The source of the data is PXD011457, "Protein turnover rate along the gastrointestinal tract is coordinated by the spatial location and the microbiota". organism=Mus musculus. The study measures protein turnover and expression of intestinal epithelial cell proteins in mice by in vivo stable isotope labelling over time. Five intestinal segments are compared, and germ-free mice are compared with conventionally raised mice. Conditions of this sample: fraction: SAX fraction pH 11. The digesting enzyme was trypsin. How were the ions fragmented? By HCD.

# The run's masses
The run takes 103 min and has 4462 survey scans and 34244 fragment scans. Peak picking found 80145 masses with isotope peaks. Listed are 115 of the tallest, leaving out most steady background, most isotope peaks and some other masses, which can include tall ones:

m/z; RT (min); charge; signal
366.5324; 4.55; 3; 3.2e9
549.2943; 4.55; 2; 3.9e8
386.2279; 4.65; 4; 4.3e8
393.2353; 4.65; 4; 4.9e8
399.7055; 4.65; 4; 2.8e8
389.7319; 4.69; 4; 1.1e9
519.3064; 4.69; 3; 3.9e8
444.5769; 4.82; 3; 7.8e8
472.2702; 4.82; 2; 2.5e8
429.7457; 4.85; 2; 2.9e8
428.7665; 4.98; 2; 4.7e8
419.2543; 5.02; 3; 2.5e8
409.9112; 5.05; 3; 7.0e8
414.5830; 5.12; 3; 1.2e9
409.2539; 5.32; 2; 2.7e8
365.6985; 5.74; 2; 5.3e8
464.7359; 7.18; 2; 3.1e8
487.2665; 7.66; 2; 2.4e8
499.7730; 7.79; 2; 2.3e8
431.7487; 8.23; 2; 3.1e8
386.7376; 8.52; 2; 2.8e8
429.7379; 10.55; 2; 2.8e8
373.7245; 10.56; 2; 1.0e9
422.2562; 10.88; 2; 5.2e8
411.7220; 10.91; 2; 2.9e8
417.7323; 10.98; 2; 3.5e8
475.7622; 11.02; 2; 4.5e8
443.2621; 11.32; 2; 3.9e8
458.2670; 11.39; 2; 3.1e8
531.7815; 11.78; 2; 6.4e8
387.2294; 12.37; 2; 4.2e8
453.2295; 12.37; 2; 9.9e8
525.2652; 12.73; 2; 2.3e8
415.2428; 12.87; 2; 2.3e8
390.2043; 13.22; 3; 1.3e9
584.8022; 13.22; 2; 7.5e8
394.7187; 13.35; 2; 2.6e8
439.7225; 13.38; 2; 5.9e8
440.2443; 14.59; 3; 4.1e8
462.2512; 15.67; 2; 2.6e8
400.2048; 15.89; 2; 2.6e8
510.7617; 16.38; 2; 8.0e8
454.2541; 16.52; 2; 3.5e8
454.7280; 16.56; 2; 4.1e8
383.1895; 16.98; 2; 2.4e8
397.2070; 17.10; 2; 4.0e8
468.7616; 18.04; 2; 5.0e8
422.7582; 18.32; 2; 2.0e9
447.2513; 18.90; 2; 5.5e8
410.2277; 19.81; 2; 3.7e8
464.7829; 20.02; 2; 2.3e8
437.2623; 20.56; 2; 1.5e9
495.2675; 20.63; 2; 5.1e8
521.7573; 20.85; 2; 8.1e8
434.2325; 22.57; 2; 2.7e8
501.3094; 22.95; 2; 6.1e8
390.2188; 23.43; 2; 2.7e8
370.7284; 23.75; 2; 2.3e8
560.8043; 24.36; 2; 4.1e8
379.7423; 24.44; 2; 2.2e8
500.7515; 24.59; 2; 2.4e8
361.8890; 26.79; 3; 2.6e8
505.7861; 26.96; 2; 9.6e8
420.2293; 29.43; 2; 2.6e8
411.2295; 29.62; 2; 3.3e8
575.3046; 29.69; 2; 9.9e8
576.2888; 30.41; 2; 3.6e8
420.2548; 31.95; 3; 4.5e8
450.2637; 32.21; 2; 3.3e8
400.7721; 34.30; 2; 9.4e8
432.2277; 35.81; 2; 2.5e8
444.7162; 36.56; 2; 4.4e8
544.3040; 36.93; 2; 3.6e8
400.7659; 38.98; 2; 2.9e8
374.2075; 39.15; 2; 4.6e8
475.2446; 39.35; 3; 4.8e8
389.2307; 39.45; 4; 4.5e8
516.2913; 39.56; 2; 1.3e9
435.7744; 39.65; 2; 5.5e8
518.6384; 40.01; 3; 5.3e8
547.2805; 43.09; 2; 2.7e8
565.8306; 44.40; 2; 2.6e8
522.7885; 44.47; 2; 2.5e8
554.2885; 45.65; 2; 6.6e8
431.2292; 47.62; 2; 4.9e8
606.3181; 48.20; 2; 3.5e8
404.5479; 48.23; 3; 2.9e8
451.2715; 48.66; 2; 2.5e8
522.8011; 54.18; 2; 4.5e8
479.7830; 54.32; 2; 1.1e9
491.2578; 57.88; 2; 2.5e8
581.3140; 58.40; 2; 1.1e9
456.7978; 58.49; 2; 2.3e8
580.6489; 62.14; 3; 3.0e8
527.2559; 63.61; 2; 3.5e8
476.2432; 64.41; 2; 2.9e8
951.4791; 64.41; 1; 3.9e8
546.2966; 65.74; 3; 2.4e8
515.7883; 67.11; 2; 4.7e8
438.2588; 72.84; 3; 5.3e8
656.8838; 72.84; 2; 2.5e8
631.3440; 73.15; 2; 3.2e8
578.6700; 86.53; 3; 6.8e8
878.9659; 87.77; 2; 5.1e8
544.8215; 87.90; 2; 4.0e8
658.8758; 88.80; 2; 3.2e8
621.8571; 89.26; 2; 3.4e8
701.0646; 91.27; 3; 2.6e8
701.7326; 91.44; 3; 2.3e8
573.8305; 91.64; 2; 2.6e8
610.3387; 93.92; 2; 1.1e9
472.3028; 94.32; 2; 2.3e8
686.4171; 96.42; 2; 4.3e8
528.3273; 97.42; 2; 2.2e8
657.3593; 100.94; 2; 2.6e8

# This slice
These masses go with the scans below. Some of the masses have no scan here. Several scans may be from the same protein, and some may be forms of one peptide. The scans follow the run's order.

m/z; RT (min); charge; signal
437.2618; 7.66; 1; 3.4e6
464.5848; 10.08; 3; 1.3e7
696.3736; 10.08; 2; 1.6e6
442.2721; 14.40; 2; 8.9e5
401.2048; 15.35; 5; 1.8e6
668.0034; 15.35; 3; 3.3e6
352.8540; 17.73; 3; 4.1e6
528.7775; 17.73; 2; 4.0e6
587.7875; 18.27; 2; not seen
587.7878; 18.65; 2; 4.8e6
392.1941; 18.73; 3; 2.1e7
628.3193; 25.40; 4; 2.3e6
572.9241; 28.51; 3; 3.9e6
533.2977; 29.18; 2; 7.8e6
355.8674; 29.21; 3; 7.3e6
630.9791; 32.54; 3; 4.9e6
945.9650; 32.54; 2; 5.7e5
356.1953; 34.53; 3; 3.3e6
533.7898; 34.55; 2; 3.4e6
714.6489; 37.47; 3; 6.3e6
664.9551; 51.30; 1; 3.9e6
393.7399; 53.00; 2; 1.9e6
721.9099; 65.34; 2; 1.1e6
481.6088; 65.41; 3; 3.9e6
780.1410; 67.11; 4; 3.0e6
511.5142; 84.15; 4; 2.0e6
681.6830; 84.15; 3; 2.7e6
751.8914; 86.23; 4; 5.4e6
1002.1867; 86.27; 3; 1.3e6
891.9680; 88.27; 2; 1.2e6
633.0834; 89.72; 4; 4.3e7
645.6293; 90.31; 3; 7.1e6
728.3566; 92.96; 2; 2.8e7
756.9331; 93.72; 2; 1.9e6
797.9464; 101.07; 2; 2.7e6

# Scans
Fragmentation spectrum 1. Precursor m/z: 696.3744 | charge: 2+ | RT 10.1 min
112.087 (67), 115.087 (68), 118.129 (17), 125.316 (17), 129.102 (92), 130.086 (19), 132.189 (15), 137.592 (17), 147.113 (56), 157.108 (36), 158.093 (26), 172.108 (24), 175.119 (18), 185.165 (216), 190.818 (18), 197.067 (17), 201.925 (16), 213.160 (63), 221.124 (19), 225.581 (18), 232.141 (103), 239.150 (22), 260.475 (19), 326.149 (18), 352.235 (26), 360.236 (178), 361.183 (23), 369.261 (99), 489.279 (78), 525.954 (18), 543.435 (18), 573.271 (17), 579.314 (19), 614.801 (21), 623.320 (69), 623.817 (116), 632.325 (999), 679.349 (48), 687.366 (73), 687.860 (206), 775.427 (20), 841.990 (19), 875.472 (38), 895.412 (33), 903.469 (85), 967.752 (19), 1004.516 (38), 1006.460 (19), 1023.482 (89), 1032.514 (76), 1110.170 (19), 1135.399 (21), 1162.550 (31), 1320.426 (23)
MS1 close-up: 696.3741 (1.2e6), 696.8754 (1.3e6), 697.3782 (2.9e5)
Peaks accounted for: 147.11 y_1, 360.24 y_3, 489.28 y_4, 1023.48 y_8, 213.16 b_2, 369.26 b_3, 903.47 b_7, 1032.51 b_8, 623.32 b_10^2, 129.10 y_1-H2O, 130.09 y_1-NH3, 1006.46 y_8-NH3, 1162.55 y_9-NH3, 352.24 b_3-NH3, 614.80 b_10-NH3^2, 185.17 a_2, 875.47 a_7, 1004.52 a_8, 687.37 prec-H2O^2, 687.86 prec-NH3^2, 112.09 immonium R-NH3
Likeliest peptide: LVRQYNEEGRK
Certainty: 99%

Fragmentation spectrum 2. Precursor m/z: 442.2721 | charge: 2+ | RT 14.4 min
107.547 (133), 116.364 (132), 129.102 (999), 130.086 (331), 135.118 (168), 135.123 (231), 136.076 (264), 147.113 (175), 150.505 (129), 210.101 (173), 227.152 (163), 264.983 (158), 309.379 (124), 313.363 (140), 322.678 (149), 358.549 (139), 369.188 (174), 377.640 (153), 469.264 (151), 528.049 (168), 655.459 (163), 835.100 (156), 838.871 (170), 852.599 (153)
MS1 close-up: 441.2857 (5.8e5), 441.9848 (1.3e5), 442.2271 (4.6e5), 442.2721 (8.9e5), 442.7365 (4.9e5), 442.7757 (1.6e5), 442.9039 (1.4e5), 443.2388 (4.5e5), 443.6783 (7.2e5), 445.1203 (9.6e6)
Peaks accounted for: -
Likeliest peptide: unknown

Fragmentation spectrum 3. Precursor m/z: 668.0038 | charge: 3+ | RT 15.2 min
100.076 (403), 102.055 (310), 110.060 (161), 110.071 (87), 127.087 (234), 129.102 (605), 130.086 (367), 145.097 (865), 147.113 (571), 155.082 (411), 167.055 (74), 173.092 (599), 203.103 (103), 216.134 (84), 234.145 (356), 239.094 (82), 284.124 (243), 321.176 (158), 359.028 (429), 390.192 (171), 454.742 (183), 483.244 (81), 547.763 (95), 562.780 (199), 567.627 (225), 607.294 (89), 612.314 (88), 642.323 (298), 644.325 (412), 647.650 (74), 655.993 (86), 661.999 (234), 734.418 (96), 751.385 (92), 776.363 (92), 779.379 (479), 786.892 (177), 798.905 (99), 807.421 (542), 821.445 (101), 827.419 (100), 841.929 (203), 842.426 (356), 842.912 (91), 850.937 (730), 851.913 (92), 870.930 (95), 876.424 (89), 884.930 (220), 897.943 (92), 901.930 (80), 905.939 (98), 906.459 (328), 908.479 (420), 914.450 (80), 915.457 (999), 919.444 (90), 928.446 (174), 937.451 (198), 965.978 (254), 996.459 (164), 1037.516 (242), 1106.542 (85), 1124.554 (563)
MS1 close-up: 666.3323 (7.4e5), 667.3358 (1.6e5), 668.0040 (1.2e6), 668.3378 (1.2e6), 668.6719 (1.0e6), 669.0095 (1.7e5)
Peaks accounted for: 147.11 y_1, 234.15 y_2, 321.18 y_3, 734.42 y_7, 821.45 y_8, 908.48 y_9, 454.74 y_9^2, 1037.52 y_10, 1124.55 y_11, 562.78 y_11^2, 612.31 y_12^2, 807.42 y_15^2, 850.94 y_16^2, 567.63 y_16^3, 915.46 y_17^2, 965.98 y_18^2, 644.33 y_18^3, 173.09 b_2, 642.32 b_6, 779.38 b_7, 390.19 b_7^2, 483.24 b_9^2, 547.76 b_10^2, 884.93 b_17^2, 928.45 b_18^2, 129.10 y_1-H2O, 130.09 y_1-NH3, 216.13 y_2-H2O, 1106.54 y_11-H2O, 798.91 y_15-NH3^2, 841.93 y_16-H2O^2, 842.43 y_16-NH3^2, 906.46 y_17-H2O^2, 155.08 b_2-H2O, 284.12 b_3-H2O, 776.36 b_15-NH3^2, 876.42 b_17-NH3^2, 919.44 b_18-H2O^2, 145.10 a_2, 751.39 a_7, 662.00 prec-H2O^3, 102.06 immonium E, 110.07 immonium H
Likeliest peptide: ATESPRHVSESSGRSLSSK
Certainty: 99%

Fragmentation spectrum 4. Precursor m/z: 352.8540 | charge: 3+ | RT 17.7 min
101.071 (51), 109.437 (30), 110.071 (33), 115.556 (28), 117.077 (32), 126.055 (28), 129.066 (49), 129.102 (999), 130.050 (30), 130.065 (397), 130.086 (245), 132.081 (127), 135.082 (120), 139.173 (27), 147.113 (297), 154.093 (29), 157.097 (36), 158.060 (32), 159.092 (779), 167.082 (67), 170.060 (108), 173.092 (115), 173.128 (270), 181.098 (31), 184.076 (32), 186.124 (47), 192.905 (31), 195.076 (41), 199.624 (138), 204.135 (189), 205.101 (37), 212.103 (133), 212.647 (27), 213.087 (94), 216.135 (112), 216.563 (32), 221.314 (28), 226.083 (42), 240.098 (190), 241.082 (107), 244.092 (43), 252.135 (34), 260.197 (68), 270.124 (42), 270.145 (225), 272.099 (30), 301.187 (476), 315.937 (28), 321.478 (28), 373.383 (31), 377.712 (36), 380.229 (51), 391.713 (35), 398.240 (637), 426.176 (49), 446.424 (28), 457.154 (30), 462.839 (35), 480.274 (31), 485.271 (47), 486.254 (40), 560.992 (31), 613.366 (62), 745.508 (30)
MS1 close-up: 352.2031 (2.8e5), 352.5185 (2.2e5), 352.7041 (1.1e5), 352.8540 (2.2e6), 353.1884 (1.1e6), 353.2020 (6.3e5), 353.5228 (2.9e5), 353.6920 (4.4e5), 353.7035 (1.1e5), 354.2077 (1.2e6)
Peaks accounted for: 147.11 y_1, 204.14 y_2, 301.19 y_3, 398.24 y_4, 199.62 y_4^2, 613.37 y_6, 129.10 y_1-H2O, 130.09 y_1-NH3, 186.12 y_2-H2O, 380.23 y_4-H2O, 391.71 y_7-NH3^2, 240.10 b_2-H2O, 241.08 b_2-NH3, 426.18 b_3-H2O, 101.07 a_1, 216.14 internal-SK, 252.14 internal-PPG, 159.09 immonium W
Likeliest peptide: QEWSKPPGK
Certainty: 99%

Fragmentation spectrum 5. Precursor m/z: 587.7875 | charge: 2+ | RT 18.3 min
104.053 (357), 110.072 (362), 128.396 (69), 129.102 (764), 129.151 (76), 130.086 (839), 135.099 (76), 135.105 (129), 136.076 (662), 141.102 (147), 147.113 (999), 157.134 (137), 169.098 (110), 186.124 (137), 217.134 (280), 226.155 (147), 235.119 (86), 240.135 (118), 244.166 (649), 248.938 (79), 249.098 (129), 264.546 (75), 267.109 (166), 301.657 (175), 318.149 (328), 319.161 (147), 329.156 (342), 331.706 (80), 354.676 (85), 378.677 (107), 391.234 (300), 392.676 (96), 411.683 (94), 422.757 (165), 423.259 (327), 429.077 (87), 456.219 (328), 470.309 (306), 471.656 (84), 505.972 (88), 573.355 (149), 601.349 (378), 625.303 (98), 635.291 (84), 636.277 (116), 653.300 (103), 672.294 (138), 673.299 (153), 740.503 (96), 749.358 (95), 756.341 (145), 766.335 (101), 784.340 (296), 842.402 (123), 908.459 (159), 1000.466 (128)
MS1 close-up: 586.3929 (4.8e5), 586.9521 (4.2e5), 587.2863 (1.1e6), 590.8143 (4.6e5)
Peaks accounted for: 147.11 y_1, 391.23 y_3, 908.46 y_7, 267.11 b_2, 653.30 b_5, 784.34 b_6, 392.68 b_6^2, 129.10 y_1-H2O, 130.09 y_1-NH3, 249.10 b_2-H2O, 635.29 b_5-H2O, 636.28 b_5-NH3, 318.15 b_5-H2O^2, 766.34 b_6-H2O, 625.30 a_5, 756.34 a_6, 104.05 immonium M, 110.07 immonium H
Likeliest peptide: EHTREMPFK
Certainty: 90%

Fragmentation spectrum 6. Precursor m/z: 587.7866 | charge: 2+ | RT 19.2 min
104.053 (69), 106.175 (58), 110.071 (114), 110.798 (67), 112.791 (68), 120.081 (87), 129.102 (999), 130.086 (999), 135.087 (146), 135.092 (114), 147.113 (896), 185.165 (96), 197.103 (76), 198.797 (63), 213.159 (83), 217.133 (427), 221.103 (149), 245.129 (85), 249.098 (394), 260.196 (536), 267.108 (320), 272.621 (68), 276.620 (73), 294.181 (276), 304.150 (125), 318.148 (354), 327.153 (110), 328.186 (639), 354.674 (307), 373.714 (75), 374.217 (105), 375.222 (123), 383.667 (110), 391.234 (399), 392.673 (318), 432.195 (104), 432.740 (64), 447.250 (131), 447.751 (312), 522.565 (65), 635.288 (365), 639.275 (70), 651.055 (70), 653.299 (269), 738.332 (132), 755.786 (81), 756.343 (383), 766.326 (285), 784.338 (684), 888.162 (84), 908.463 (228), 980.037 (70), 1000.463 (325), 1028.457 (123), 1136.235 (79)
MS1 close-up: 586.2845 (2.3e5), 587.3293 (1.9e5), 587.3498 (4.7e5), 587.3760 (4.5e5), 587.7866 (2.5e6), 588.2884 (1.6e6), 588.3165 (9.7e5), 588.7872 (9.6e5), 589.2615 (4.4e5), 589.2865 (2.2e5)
The same precursor as scan 5. Shared peaks include scan 5's b_2, b_5, b_6, b_6^2, y_1, y_3 and y_7.
Peaks accounted for: 147.11 y_1, 294.18 y_2, 391.23 y_3, 908.46 y_7, 267.11 b_2, 653.30 b_5, 327.15 b_5^2, 784.34 b_6, 392.67 b_6^2, 1028.46 b_8, 129.10 y_1-H2O, 130.09 y_1-NH3, 249.10 b_2-H2O, 635.29 b_5-H2O, 318.15 b_5-H2O^2, 766.33 b_6-H2O, 383.67 b_6-H2O^2, 432.20 b_7-H2O^2, 756.34 a_6, 1000.46 a_8, 217.13 internal-PF-CO, 245.13 internal-PF, 104.05 immonium M, 110.07 immonium H, 120.08 immonium F
Likeliest peptide: EHTREMPFK
Certainty: 98%

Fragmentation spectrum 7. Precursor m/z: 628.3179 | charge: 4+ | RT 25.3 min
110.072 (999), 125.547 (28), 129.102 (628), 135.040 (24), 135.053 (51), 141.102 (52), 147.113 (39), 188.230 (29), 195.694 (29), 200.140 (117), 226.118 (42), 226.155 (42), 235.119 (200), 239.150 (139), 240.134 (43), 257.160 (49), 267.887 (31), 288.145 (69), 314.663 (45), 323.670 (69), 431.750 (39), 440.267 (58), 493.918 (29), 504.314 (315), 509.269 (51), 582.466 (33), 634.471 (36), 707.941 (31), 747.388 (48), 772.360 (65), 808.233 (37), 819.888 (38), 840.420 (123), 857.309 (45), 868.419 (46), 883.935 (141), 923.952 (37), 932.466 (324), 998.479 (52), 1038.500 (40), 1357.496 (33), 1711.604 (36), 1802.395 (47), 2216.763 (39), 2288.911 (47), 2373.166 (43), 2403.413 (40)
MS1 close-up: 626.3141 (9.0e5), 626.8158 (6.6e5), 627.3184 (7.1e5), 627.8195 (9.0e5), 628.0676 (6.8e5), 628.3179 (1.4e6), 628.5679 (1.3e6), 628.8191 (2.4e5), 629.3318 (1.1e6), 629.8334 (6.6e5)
Peaks accounted for: 147.11 y_1, 504.31 y_8^2, 747.39 y_12^2, 840.42 y_14^2, 883.94 y_15^2, 932.47 y_16^2, 1038.50 y_18^2, 235.12 b_2, 323.67 b_6^2, 129.10 y_1-H2O, 257.16 y_2-H2O, 923.95 y_16-NH3^2, 288.15 b_3-H2O, 314.66 b_6-H2O^2, 998.48 b_10-H2O, 200.14 internal-AK, 226.16 internal-KP, 509.27 internal-PAKPD, 110.07 immonium H
Likeliest peptide: HPAKPDPSGEC[Carbamidomethyl]NPDLRLRGHQK selected as M+1
Certainty: 90%

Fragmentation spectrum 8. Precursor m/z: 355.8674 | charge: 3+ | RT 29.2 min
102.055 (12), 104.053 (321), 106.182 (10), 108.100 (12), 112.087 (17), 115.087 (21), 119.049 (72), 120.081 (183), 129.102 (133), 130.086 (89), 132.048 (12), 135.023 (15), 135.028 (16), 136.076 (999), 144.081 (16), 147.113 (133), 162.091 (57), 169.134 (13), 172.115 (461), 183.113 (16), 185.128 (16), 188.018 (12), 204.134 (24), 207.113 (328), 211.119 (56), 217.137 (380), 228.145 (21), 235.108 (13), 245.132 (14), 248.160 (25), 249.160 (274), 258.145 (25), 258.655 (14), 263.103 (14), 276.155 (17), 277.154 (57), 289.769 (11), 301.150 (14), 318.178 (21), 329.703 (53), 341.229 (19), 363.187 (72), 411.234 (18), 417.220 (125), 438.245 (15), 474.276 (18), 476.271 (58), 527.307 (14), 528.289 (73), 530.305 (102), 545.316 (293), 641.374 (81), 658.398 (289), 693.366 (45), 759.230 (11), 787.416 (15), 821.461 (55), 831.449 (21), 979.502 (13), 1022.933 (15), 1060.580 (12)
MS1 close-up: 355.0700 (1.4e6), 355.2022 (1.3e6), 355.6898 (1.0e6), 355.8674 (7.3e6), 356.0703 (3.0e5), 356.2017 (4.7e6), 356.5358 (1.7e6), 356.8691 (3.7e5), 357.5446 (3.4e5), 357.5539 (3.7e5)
Peaks accounted for: 147.11 y_1, 204.13 y_2, 318.18 y_3, 474.28 y_4, 545.32 y_5, 658.40 y_6, 329.70 y_6^2, 821.46 y_7, 411.23 y_7^2, 245.13 b_2, 129.10 y_1-H2O, 130.09 y_1-NH3, 301.15 y_3-NH3, 528.29 y_5-NH3, 641.37 y_6-NH3, 217.14 a_2, 185.13 internal-LA, 228.15 internal-AR, 249.16 internal-IY-CO, 277.15 internal-IY, 341.23 internal-LAR, 104.05 immonium M, 112.09 immonium R-NH3, 136.08 immonium Y
Likeliest peptide: MIYLARNGK
Certainty: 99%

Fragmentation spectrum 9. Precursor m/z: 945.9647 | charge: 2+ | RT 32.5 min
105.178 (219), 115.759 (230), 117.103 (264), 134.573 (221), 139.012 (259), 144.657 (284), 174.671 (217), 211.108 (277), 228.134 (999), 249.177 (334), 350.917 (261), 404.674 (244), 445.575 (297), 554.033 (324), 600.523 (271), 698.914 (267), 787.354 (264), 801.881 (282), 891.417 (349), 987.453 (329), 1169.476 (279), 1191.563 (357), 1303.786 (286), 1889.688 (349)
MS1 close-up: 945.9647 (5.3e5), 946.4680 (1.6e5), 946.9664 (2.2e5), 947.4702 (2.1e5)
Peaks accounted for: 891.42 y_7, 1191.56 y_10, 228.13 b_2, 987.45 y_8-H2O, 211.11 b_2-NH3
Likeliest peptide: VQNSATVSVNPEETC[Carbamidomethyl]KK
Certainty: 60%
Alternatives: something unlisted - 40%

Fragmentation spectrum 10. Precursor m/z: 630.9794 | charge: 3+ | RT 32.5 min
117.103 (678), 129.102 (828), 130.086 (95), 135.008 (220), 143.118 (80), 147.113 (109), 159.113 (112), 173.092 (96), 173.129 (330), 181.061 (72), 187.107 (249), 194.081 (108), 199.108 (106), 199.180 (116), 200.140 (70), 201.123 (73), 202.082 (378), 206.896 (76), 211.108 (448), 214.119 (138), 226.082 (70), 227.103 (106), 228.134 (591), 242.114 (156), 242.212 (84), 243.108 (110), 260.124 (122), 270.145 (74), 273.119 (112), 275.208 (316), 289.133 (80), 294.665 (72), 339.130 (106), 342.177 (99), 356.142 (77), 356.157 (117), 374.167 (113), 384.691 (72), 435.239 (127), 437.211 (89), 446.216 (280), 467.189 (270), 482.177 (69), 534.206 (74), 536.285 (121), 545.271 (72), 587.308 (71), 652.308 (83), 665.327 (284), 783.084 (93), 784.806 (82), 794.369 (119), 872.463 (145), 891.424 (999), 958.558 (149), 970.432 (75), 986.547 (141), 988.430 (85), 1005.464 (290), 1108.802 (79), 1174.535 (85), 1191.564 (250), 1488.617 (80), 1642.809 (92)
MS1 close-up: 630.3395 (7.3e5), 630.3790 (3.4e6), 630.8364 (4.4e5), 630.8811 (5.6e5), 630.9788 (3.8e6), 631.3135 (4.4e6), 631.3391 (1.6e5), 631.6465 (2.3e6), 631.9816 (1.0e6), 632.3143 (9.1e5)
Peaks accounted for: 147.11 y_1, 275.21 y_2, 435.24 y_3, 536.29 y_4, 665.33 y_5, 794.37 y_6, 891.42 y_7, 446.22 y_7^2, 1005.46 y_8, 1191.56 y_10, 228.13 b_2, 342.18 b_3, 129.10 y_1-H2O, 130.09 y_1-NH3, 437.21 y_7-H2O^2, 988.43 y_8-NH3, 1174.54 y_10-NH3, 211.11 b_2-NH3, 200.14 a_2, 242.11 internal-SAT-H2O, 260.12 internal-SAT, 273.12 internal-NSA, 356.14 internal-PEE, 374.17 internal-NSAT
Likeliest peptide: VQNSATVSVNPEETC[Carbamidomethyl]KK
Certainty: 99%

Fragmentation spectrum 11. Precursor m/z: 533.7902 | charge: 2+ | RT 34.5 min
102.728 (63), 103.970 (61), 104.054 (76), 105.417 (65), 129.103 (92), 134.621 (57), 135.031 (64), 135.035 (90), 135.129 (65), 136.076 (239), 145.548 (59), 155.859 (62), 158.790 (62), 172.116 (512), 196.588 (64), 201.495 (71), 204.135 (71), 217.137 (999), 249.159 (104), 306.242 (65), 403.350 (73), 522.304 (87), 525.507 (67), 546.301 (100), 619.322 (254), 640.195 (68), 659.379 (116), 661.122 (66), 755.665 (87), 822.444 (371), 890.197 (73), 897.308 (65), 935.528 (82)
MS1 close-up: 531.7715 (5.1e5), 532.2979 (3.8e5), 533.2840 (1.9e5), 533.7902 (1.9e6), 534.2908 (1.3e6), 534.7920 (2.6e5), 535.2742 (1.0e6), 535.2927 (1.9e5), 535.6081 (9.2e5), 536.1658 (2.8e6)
Against scan 8, the neutral mass is about 0.99 Da heavier. Shared peaks include scan 8's y_2. Shifted by that mass: scan 8's y_5 to 546.30, y_6 to 659.38, y_7 to 822.44.
Peaks accounted for: 204.14 y_2, 546.30 y_5, 659.38 y_6, 822.44 y_7, 935.53 y_8, 129.10 y_1-H2O, 217.14 a_2, 104.05 immonium M, 136.08 immonium Y
Likeliest peptide: MIYLARN[Deamidated]GK
Certainty: 85%
Alternatives: MIYLAR[Deamidated]NGK - 10%

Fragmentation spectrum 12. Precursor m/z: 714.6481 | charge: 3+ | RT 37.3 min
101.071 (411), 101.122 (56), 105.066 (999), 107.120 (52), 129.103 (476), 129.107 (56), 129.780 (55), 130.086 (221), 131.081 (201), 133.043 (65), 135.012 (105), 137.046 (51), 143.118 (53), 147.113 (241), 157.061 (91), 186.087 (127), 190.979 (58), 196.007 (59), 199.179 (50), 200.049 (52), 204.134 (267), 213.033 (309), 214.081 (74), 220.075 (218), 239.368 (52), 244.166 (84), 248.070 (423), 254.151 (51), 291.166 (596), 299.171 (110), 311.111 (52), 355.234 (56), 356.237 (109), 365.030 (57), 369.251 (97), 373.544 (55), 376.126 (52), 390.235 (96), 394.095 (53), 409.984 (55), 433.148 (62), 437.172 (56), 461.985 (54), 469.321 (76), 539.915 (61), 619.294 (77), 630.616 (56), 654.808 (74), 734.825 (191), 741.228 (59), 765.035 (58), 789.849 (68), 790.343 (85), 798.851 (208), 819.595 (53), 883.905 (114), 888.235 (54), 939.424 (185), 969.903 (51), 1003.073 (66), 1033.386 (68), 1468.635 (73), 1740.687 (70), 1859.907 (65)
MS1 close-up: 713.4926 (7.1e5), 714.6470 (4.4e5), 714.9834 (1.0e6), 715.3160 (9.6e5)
Peaks accounted for: 147.11 y_1, 204.13 y_2, 291.17 y_3, 390.24 y_4, 619.29 y_11^2, 654.81 y_12^2, 1468.64 y_13, 734.83 y_13^2, 798.85 y_14^2, 883.91 y_16^2, 248.07 b_2, 376.13 b_3, 433.15 b_4, 969.90 b_17^2, 129.10 y_1-H2O, 130.09 y_1-NH3, 789.85 y_14-H2O^2, 790.34 y_14-NH3^2, 939.42 y_17-NH3^2, 220.08 a_2, 299.17 internal-QGI, 101.07 immonium Q, 133.04 immonium C(cam)
Likeliest peptide: SC[Carbamidomethyl]QGIQC[Carbamidomethyl]ASGQRC[Carbamidomethyl]QMVSGK
Certainty: 99%

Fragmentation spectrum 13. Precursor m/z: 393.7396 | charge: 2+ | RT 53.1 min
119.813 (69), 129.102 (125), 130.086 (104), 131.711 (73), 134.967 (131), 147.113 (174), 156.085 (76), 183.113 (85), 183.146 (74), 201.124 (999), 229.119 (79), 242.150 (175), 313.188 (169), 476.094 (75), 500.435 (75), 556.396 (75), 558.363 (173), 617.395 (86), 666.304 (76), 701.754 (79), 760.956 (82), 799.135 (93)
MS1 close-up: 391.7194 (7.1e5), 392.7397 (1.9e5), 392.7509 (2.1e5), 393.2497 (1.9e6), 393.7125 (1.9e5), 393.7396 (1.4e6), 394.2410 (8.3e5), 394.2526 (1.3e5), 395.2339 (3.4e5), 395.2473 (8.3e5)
Peaks accounted for: -
Likeliest peptide: not identified

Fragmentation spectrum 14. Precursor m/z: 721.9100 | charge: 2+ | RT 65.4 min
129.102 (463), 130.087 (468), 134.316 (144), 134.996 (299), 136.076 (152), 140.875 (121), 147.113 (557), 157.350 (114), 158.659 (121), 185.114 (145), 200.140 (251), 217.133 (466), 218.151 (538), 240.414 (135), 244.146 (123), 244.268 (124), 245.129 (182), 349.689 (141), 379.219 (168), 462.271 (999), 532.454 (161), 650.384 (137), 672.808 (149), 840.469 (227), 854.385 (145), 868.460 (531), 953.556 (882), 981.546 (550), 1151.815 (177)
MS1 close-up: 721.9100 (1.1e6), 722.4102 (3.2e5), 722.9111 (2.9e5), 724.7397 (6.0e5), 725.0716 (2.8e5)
Peaks accounted for: 147.11 y_1, 218.15 y_2, 462.27 y_4, 868.46 b_8, 981.55 b_9, 129.10 y_1-H2O, 130.09 y_1-NH3, 200.14 y_2-H2O, 840.47 a_8, 953.56 a_9, 217.13 internal-PF-CO, 245.13 internal-PF
Likeliest peptide: VEGRLANQIPFAK
Certainty: 90%

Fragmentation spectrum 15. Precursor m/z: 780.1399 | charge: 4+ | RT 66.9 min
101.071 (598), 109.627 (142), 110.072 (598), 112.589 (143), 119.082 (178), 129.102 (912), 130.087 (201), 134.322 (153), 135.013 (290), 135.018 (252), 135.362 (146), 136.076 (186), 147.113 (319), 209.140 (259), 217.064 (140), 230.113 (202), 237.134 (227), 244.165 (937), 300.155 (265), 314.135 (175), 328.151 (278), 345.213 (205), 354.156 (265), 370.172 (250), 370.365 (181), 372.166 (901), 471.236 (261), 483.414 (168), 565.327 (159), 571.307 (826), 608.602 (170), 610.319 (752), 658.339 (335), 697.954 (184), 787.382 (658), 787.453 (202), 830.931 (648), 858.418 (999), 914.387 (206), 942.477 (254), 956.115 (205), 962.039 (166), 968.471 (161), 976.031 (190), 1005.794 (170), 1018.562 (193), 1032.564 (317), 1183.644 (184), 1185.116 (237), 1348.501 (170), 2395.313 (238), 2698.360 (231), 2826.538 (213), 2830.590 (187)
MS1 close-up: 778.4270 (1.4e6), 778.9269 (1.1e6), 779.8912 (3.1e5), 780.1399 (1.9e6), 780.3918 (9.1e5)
Peaks accounted for: 147.11 y_1, 244.17 y_2, 345.21 y_3, 571.31 y_5, 658.34 y_6, 787.38 y_7, 858.42 y_8, 372.17 b_3, 471.24 b_4, 610.32 b_11^2, 830.93 b_15^2, 129.10 y_1-H2O, 130.09 y_1-NH3, 968.47 y_9-H2O, 354.16 b_3-H2O, 942.48 b_18-H2O^2, 209.14 internal-HV-CO, 230.11 internal-QT, 237.13 internal-HV, 314.14 internal-ESP, 328.15 internal-PET, 370.17 internal-PGSQ, 101.07 immonium Q, 110.07 immonium H
Likeliest peptide: SFHVSPARSIHIVNDPGSQTQAESPETPK selected as M+1
Certainty: 85%
Alternatives: something unlisted - 15%

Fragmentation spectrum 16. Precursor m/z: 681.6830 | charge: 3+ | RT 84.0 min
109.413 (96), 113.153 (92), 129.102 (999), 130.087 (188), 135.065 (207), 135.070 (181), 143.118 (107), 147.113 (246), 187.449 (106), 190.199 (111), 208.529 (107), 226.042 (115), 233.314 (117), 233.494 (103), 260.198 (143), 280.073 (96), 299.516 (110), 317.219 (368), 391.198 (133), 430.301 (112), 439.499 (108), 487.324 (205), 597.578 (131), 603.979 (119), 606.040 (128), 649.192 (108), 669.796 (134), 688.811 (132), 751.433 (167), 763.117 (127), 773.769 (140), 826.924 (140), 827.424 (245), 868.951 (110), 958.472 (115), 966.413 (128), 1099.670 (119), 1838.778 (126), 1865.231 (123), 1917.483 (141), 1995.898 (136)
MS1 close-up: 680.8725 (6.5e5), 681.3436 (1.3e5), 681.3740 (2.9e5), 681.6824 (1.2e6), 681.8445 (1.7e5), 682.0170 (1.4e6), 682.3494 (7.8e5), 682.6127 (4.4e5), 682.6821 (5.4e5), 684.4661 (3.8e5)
Peaks accounted for: 147.11 y_1, 260.20 y_2, 317.22 y_3, 430.30 y_4, 487.32 y_5, 751.43 y_7, 826.92 y_15^2, 391.20 b_3, 129.10 y_1-H2O, 130.09 y_1-NH3, 688.81 b_12-NH3^2, 827.42 y_15^2 iso1
Likeliest peptide: KFDLRASC[Carbamidomethyl]DAQTYGIGLK
Certainty: 90%

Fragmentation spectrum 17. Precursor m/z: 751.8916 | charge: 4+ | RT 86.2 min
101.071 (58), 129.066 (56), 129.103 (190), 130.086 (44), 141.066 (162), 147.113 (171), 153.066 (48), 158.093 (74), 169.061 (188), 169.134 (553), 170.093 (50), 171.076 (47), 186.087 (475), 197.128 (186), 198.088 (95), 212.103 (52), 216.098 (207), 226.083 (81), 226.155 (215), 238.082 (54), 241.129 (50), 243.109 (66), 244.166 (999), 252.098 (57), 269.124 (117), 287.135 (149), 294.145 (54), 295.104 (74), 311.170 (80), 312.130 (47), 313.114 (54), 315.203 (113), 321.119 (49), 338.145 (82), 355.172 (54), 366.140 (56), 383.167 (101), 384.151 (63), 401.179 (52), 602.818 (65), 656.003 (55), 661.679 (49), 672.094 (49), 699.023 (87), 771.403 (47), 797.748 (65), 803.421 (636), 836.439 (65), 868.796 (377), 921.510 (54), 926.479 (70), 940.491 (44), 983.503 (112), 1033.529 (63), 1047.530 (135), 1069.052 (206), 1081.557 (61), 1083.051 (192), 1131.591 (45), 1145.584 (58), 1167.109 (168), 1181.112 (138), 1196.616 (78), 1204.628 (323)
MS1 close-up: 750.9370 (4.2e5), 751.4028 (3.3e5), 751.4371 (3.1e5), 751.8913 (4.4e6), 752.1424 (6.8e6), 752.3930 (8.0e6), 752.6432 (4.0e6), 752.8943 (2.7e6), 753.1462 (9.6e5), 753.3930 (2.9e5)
Peaks accounted for: 147.11 y_1, 244.17 y_2, 315.20 y_3, 921.51 y_9, 1204.63 y_22^2, 803.42 y_22^3, 836.44 y_23^3, 868.80 y_24^3, 940.49 y_26^3, 186.09 b_2, 287.14 b_3, 401.18 b_4, 129.10 y_1-H2O, 130.09 y_1-NH3, 226.16 y_2-H2O, 169.06 b_2-NH3, 269.12 b_3-H2O, 383.17 b_4-H2O, 384.15 b_4-NH3, 158.09 a_2, 169.13 internal-PV-CO, 197.13 internal-PV, 198.09 internal-NT-H2O, 212.10 internal-NP, 216.10 internal-NT, 243.11 internal-NQ, 311.17 internal-NPV, 101.07 immonium Q
Likeliest peptide: ANTNPVPC[Carbamidomethyl]GLTARETFPRTPPGINQAPK
Certainty: 90%

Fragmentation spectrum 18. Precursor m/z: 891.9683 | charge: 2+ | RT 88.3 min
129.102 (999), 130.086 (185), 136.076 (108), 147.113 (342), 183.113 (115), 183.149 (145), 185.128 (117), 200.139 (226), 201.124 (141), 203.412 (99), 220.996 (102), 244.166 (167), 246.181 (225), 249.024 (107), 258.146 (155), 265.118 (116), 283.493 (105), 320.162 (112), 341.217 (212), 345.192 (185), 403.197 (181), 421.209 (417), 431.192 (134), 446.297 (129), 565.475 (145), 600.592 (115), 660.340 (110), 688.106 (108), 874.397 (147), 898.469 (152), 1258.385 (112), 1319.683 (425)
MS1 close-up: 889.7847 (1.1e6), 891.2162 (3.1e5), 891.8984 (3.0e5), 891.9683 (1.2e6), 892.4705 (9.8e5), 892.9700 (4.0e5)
Peaks accounted for: 147.11 y_1, 246.18 y_2, 446.30 y_4, 1319.68 y_12, 660.34 y_12^2, 200.14 b_2, 129.10 y_1-H2O, 130.09 y_1-NH3, 183.11 b_2-NH3, 345.19 b_3-H2O, 403.20 internal-TPGF, 431.19 internal-PGFE, 136.08 immonium Y
Likeliest peptide: AKYTPGFENTLDTVVK
Certainty: 90%

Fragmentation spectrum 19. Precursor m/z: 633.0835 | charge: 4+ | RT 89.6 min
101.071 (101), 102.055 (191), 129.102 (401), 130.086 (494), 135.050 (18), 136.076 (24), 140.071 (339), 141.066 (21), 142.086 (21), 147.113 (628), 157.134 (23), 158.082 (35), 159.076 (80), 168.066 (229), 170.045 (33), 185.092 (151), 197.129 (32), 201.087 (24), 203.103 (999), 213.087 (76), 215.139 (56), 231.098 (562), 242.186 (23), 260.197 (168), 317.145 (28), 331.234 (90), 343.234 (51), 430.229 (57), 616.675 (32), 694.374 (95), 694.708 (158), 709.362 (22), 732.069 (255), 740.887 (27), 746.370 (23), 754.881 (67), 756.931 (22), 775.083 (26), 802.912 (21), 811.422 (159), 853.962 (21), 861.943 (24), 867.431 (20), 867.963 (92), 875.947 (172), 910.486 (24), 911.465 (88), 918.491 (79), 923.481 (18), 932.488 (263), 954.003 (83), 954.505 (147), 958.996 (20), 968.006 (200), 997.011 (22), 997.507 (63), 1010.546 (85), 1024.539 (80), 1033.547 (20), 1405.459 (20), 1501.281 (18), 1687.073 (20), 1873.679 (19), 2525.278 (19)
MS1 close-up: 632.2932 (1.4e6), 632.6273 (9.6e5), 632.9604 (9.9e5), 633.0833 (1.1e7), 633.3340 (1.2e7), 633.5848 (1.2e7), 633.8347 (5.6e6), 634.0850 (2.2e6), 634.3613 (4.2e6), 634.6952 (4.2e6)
Peaks accounted for: -
Likeliest peptide: unknown

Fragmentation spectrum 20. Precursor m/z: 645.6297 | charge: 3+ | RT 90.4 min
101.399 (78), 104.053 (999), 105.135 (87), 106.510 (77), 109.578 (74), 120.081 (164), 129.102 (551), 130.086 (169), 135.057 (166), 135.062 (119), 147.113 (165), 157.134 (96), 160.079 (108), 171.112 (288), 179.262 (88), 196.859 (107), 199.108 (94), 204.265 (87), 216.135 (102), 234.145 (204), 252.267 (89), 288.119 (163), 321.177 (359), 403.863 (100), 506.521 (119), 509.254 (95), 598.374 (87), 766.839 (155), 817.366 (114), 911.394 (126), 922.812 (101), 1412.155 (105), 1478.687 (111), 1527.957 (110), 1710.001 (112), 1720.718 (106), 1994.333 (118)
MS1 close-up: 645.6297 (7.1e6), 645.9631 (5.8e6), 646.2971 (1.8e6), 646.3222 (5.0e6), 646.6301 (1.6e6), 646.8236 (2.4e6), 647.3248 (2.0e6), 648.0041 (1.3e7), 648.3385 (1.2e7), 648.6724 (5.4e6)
Peaks accounted for: 147.11 y_1, 234.15 y_2, 321.18 y_3, 766.84 y_15^2, 817.37 y_16^2, 911.39 y_18^2, 171.11 b_2, 129.10 y_1-H2O, 130.09 y_1-NH3, 216.14 y_2-H2O, 288.12 internal-TDA, 104.05 immonium M, 120.08 immonium F
Likeliest peptide: LGMTDAFGGRADFSGMSSK
Certainty: 90%

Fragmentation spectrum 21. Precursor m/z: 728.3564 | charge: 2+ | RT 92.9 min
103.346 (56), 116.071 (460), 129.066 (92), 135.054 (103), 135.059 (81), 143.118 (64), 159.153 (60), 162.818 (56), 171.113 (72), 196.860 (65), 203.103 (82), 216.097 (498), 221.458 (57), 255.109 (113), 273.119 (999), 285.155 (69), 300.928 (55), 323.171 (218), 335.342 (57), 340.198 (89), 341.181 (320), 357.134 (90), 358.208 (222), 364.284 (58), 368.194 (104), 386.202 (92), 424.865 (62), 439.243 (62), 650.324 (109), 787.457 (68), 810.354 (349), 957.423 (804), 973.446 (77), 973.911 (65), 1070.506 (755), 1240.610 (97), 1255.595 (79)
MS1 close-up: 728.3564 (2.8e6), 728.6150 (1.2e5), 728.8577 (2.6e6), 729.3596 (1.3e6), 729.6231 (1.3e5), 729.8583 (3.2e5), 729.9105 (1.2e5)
Peaks accounted for: 116.07 y_1, 203.10 y_2, 650.32 y_6, 810.35 y_7, 957.42 y_8, 1070.51 y_9, 1240.61 y_11, 216.10 b_2, 273.12 b_3, 386.20 b_4, 255.11 b_3-H2O, 368.19 b_4-H2O, 358.21 a_4, 143.12 internal-GI-CO, 171.11 internal-GI, 285.16 internal-NGI
Likeliest peptide: TNGILFC[Carbamidomethyl]GRFSSP
Certainty: 99%

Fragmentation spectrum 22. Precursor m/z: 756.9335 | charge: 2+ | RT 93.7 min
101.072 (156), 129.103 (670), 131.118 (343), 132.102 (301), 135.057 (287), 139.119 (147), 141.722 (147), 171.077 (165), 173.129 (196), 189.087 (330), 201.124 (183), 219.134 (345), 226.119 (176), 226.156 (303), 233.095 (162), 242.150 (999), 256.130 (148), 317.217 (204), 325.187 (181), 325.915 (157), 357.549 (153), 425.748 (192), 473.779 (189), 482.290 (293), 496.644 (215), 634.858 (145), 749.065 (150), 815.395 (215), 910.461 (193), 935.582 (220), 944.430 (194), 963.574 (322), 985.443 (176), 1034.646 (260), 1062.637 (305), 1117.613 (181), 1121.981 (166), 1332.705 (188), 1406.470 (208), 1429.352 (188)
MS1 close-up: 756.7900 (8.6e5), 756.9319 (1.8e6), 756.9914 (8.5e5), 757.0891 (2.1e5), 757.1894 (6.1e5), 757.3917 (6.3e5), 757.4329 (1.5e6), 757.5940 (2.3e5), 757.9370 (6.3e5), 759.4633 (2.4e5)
Peaks accounted for: 132.10 y_1, 219.13 y_2, 242.15 b_2, 963.57 b_8, 482.29 b_8^2, 1062.64 b_9, 201.12 y_2-H2O, 473.78 b_8-NH3^2, 935.58 a_8, 1034.65 a_9, 325.19 internal-PQV, 101.07 immonium Q
Likeliest peptide: IQIQRPQVVMTSL
Certainty: 90%

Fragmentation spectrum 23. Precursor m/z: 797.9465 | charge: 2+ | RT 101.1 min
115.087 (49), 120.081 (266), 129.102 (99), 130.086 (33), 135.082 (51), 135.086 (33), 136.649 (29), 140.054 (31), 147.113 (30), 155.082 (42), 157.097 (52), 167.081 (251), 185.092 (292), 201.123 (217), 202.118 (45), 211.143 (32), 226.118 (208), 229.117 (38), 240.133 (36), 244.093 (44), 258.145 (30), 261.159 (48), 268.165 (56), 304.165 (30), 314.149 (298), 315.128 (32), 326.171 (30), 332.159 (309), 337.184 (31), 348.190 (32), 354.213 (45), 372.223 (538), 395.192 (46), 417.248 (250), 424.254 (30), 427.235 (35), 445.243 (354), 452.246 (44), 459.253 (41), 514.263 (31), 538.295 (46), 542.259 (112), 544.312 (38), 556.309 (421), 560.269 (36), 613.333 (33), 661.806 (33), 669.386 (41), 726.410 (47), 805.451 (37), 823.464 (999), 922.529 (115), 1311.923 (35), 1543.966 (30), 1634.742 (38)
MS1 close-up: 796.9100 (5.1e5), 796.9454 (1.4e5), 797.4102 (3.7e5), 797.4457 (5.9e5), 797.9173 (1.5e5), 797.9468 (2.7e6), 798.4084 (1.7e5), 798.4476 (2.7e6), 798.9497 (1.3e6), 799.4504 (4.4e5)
Peaks accounted for: 147.11 y_1, 372.22 y_3, 459.25 y_4, 556.31 y_5, 669.39 y_6, 726.41 y_7, 823.46 y_8, 922.53 y_9, 229.12 b_2, 326.17 b_3, 560.27 b_5, 129.10 y_1-H2O, 130.09 y_1-NH3, 258.15 y_2-NH3, 354.21 y_3-H2O, 538.30 y_5-H2O, 805.45 y_8-H2O, 395.19 b_4-H2O, 542.26 b_5-H2O, 201.12 a_2, 155.08 internal-PG, 157.10 internal-PS-CO, 167.08 internal-PS-H2O, 185.09 internal-PS, 211.14 internal-LP, 226.12 internal-PQ, 261.16 internal-FL, 268.17 internal-PGL, 314.15 internal-PSF-H2O, 332.16 internal-PSF, 348.19 internal-SFL, 445.24 internal-LPSF, 452.25 internal-PGLPS, 544.31 internal-PSFLV, 120.08 immonium F
Likeliest peptide: DLPSFLVPGLPSPQK
Certainty: 99%

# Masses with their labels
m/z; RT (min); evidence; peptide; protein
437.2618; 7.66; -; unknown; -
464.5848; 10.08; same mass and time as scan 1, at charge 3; LVRQYNEEGRK; Hnrnpul1
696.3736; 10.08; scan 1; LVRQYNEEGRK; Hnrnpul1
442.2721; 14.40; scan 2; unknown; -
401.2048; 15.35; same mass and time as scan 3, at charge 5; ATESPRHVSESSGRSLSSK; Misp
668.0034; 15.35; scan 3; ATESPRHVSESSGRSLSSK; Misp
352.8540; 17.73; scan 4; QEWSKPPGK; Misp
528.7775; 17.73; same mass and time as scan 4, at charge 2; QEWSKPPGK; Misp
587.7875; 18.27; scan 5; EHTREMPFK; Serpinb6
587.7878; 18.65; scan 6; EHTREMPFK; Serpinb6
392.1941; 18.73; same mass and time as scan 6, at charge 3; EHTREMPFK; Serpinb6
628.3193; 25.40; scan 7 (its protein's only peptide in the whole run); HPAKPDPSGEC[Carbamidomethyl]NPDLRLRGHQK selected as M+1; Rbbp7 (rests on one peptide)
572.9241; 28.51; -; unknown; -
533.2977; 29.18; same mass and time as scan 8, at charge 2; MIYLARNGK; Sult1b1
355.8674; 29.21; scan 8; MIYLARNGK; Sult1b1
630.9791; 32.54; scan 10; VQNSATVSVNPEETC[Carbamidomethyl]KK; Muc17
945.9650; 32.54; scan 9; VQNSATVSVNPEETC[Carbamidomethyl]KK (uncertain); Muc17, if the peptide is right
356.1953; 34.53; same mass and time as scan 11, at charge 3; MIYLARN[Deamidated]GK (site uncertain); Sult1b1
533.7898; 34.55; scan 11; MIYLARN[Deamidated]GK (site uncertain); Sult1b1
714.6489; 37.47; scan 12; SC[Carbamidomethyl]QGIQC[Carbamidomethyl]ASGQRC[Carbamidomethyl]QMVSGK; Fcgbp
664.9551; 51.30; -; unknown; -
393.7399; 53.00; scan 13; unknown; -
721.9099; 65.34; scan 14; VEGRLANQIPFAK; Armc10
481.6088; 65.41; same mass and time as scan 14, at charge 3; VEGRLANQIPFAK; Armc10
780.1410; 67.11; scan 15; SFHVSPARSIHIVNDPGSQTQAESPETPK selected as M+1; Misp
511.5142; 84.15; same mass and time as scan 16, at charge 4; KFDLRASC[Carbamidomethyl]DAQTYGIGLK; Etfdh
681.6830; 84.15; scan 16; KFDLRASC[Carbamidomethyl]DAQTYGIGLK; Etfdh
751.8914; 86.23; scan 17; ANTNPVPC[Carbamidomethyl]GLTARETFPRTPPGINQAPK; Misp
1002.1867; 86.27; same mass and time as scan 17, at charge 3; ANTNPVPC[Carbamidomethyl]GLTARETFPRTPPGINQAPK; Misp
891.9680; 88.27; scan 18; AKYTPGFENTLDTVVK; Muc17
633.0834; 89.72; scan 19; unknown; -
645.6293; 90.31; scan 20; LGMTDAFGGRADFSGMSSK; Serpinb6
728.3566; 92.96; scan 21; TNGILFC[Carbamidomethyl]GRFSSP; Serpinb6
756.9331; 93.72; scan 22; IQIQRPQVVMTSL; Muc17
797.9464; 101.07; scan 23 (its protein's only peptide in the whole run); DLPSFLVPGLPSPQK; Cracd (rests on one peptide)

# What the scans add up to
- Scans 3, 4, 15 and 17: 4 peptides of Mitotic interactor and substrate of PLK1 (Misp, Q9D279). These scans cover residues 176-203, 230-258 and 431-458 of its 648 residues.
- Scans 5, 6, 20 and 21: 3 peptides of Serpin B6 (Serpinb6, Q60854). These scans cover residues 182-190, 291-309 and 366-378 of its 378 residues.
- Scans 10, 18 and 22: 3 peptides of Mucin 17, cell surface associated (Muc17, E9PWP7). These scans cover residues 4258-4273, 4307-4323 and 4487-4499 of its 4499 residues. Scan 9 may belong here too.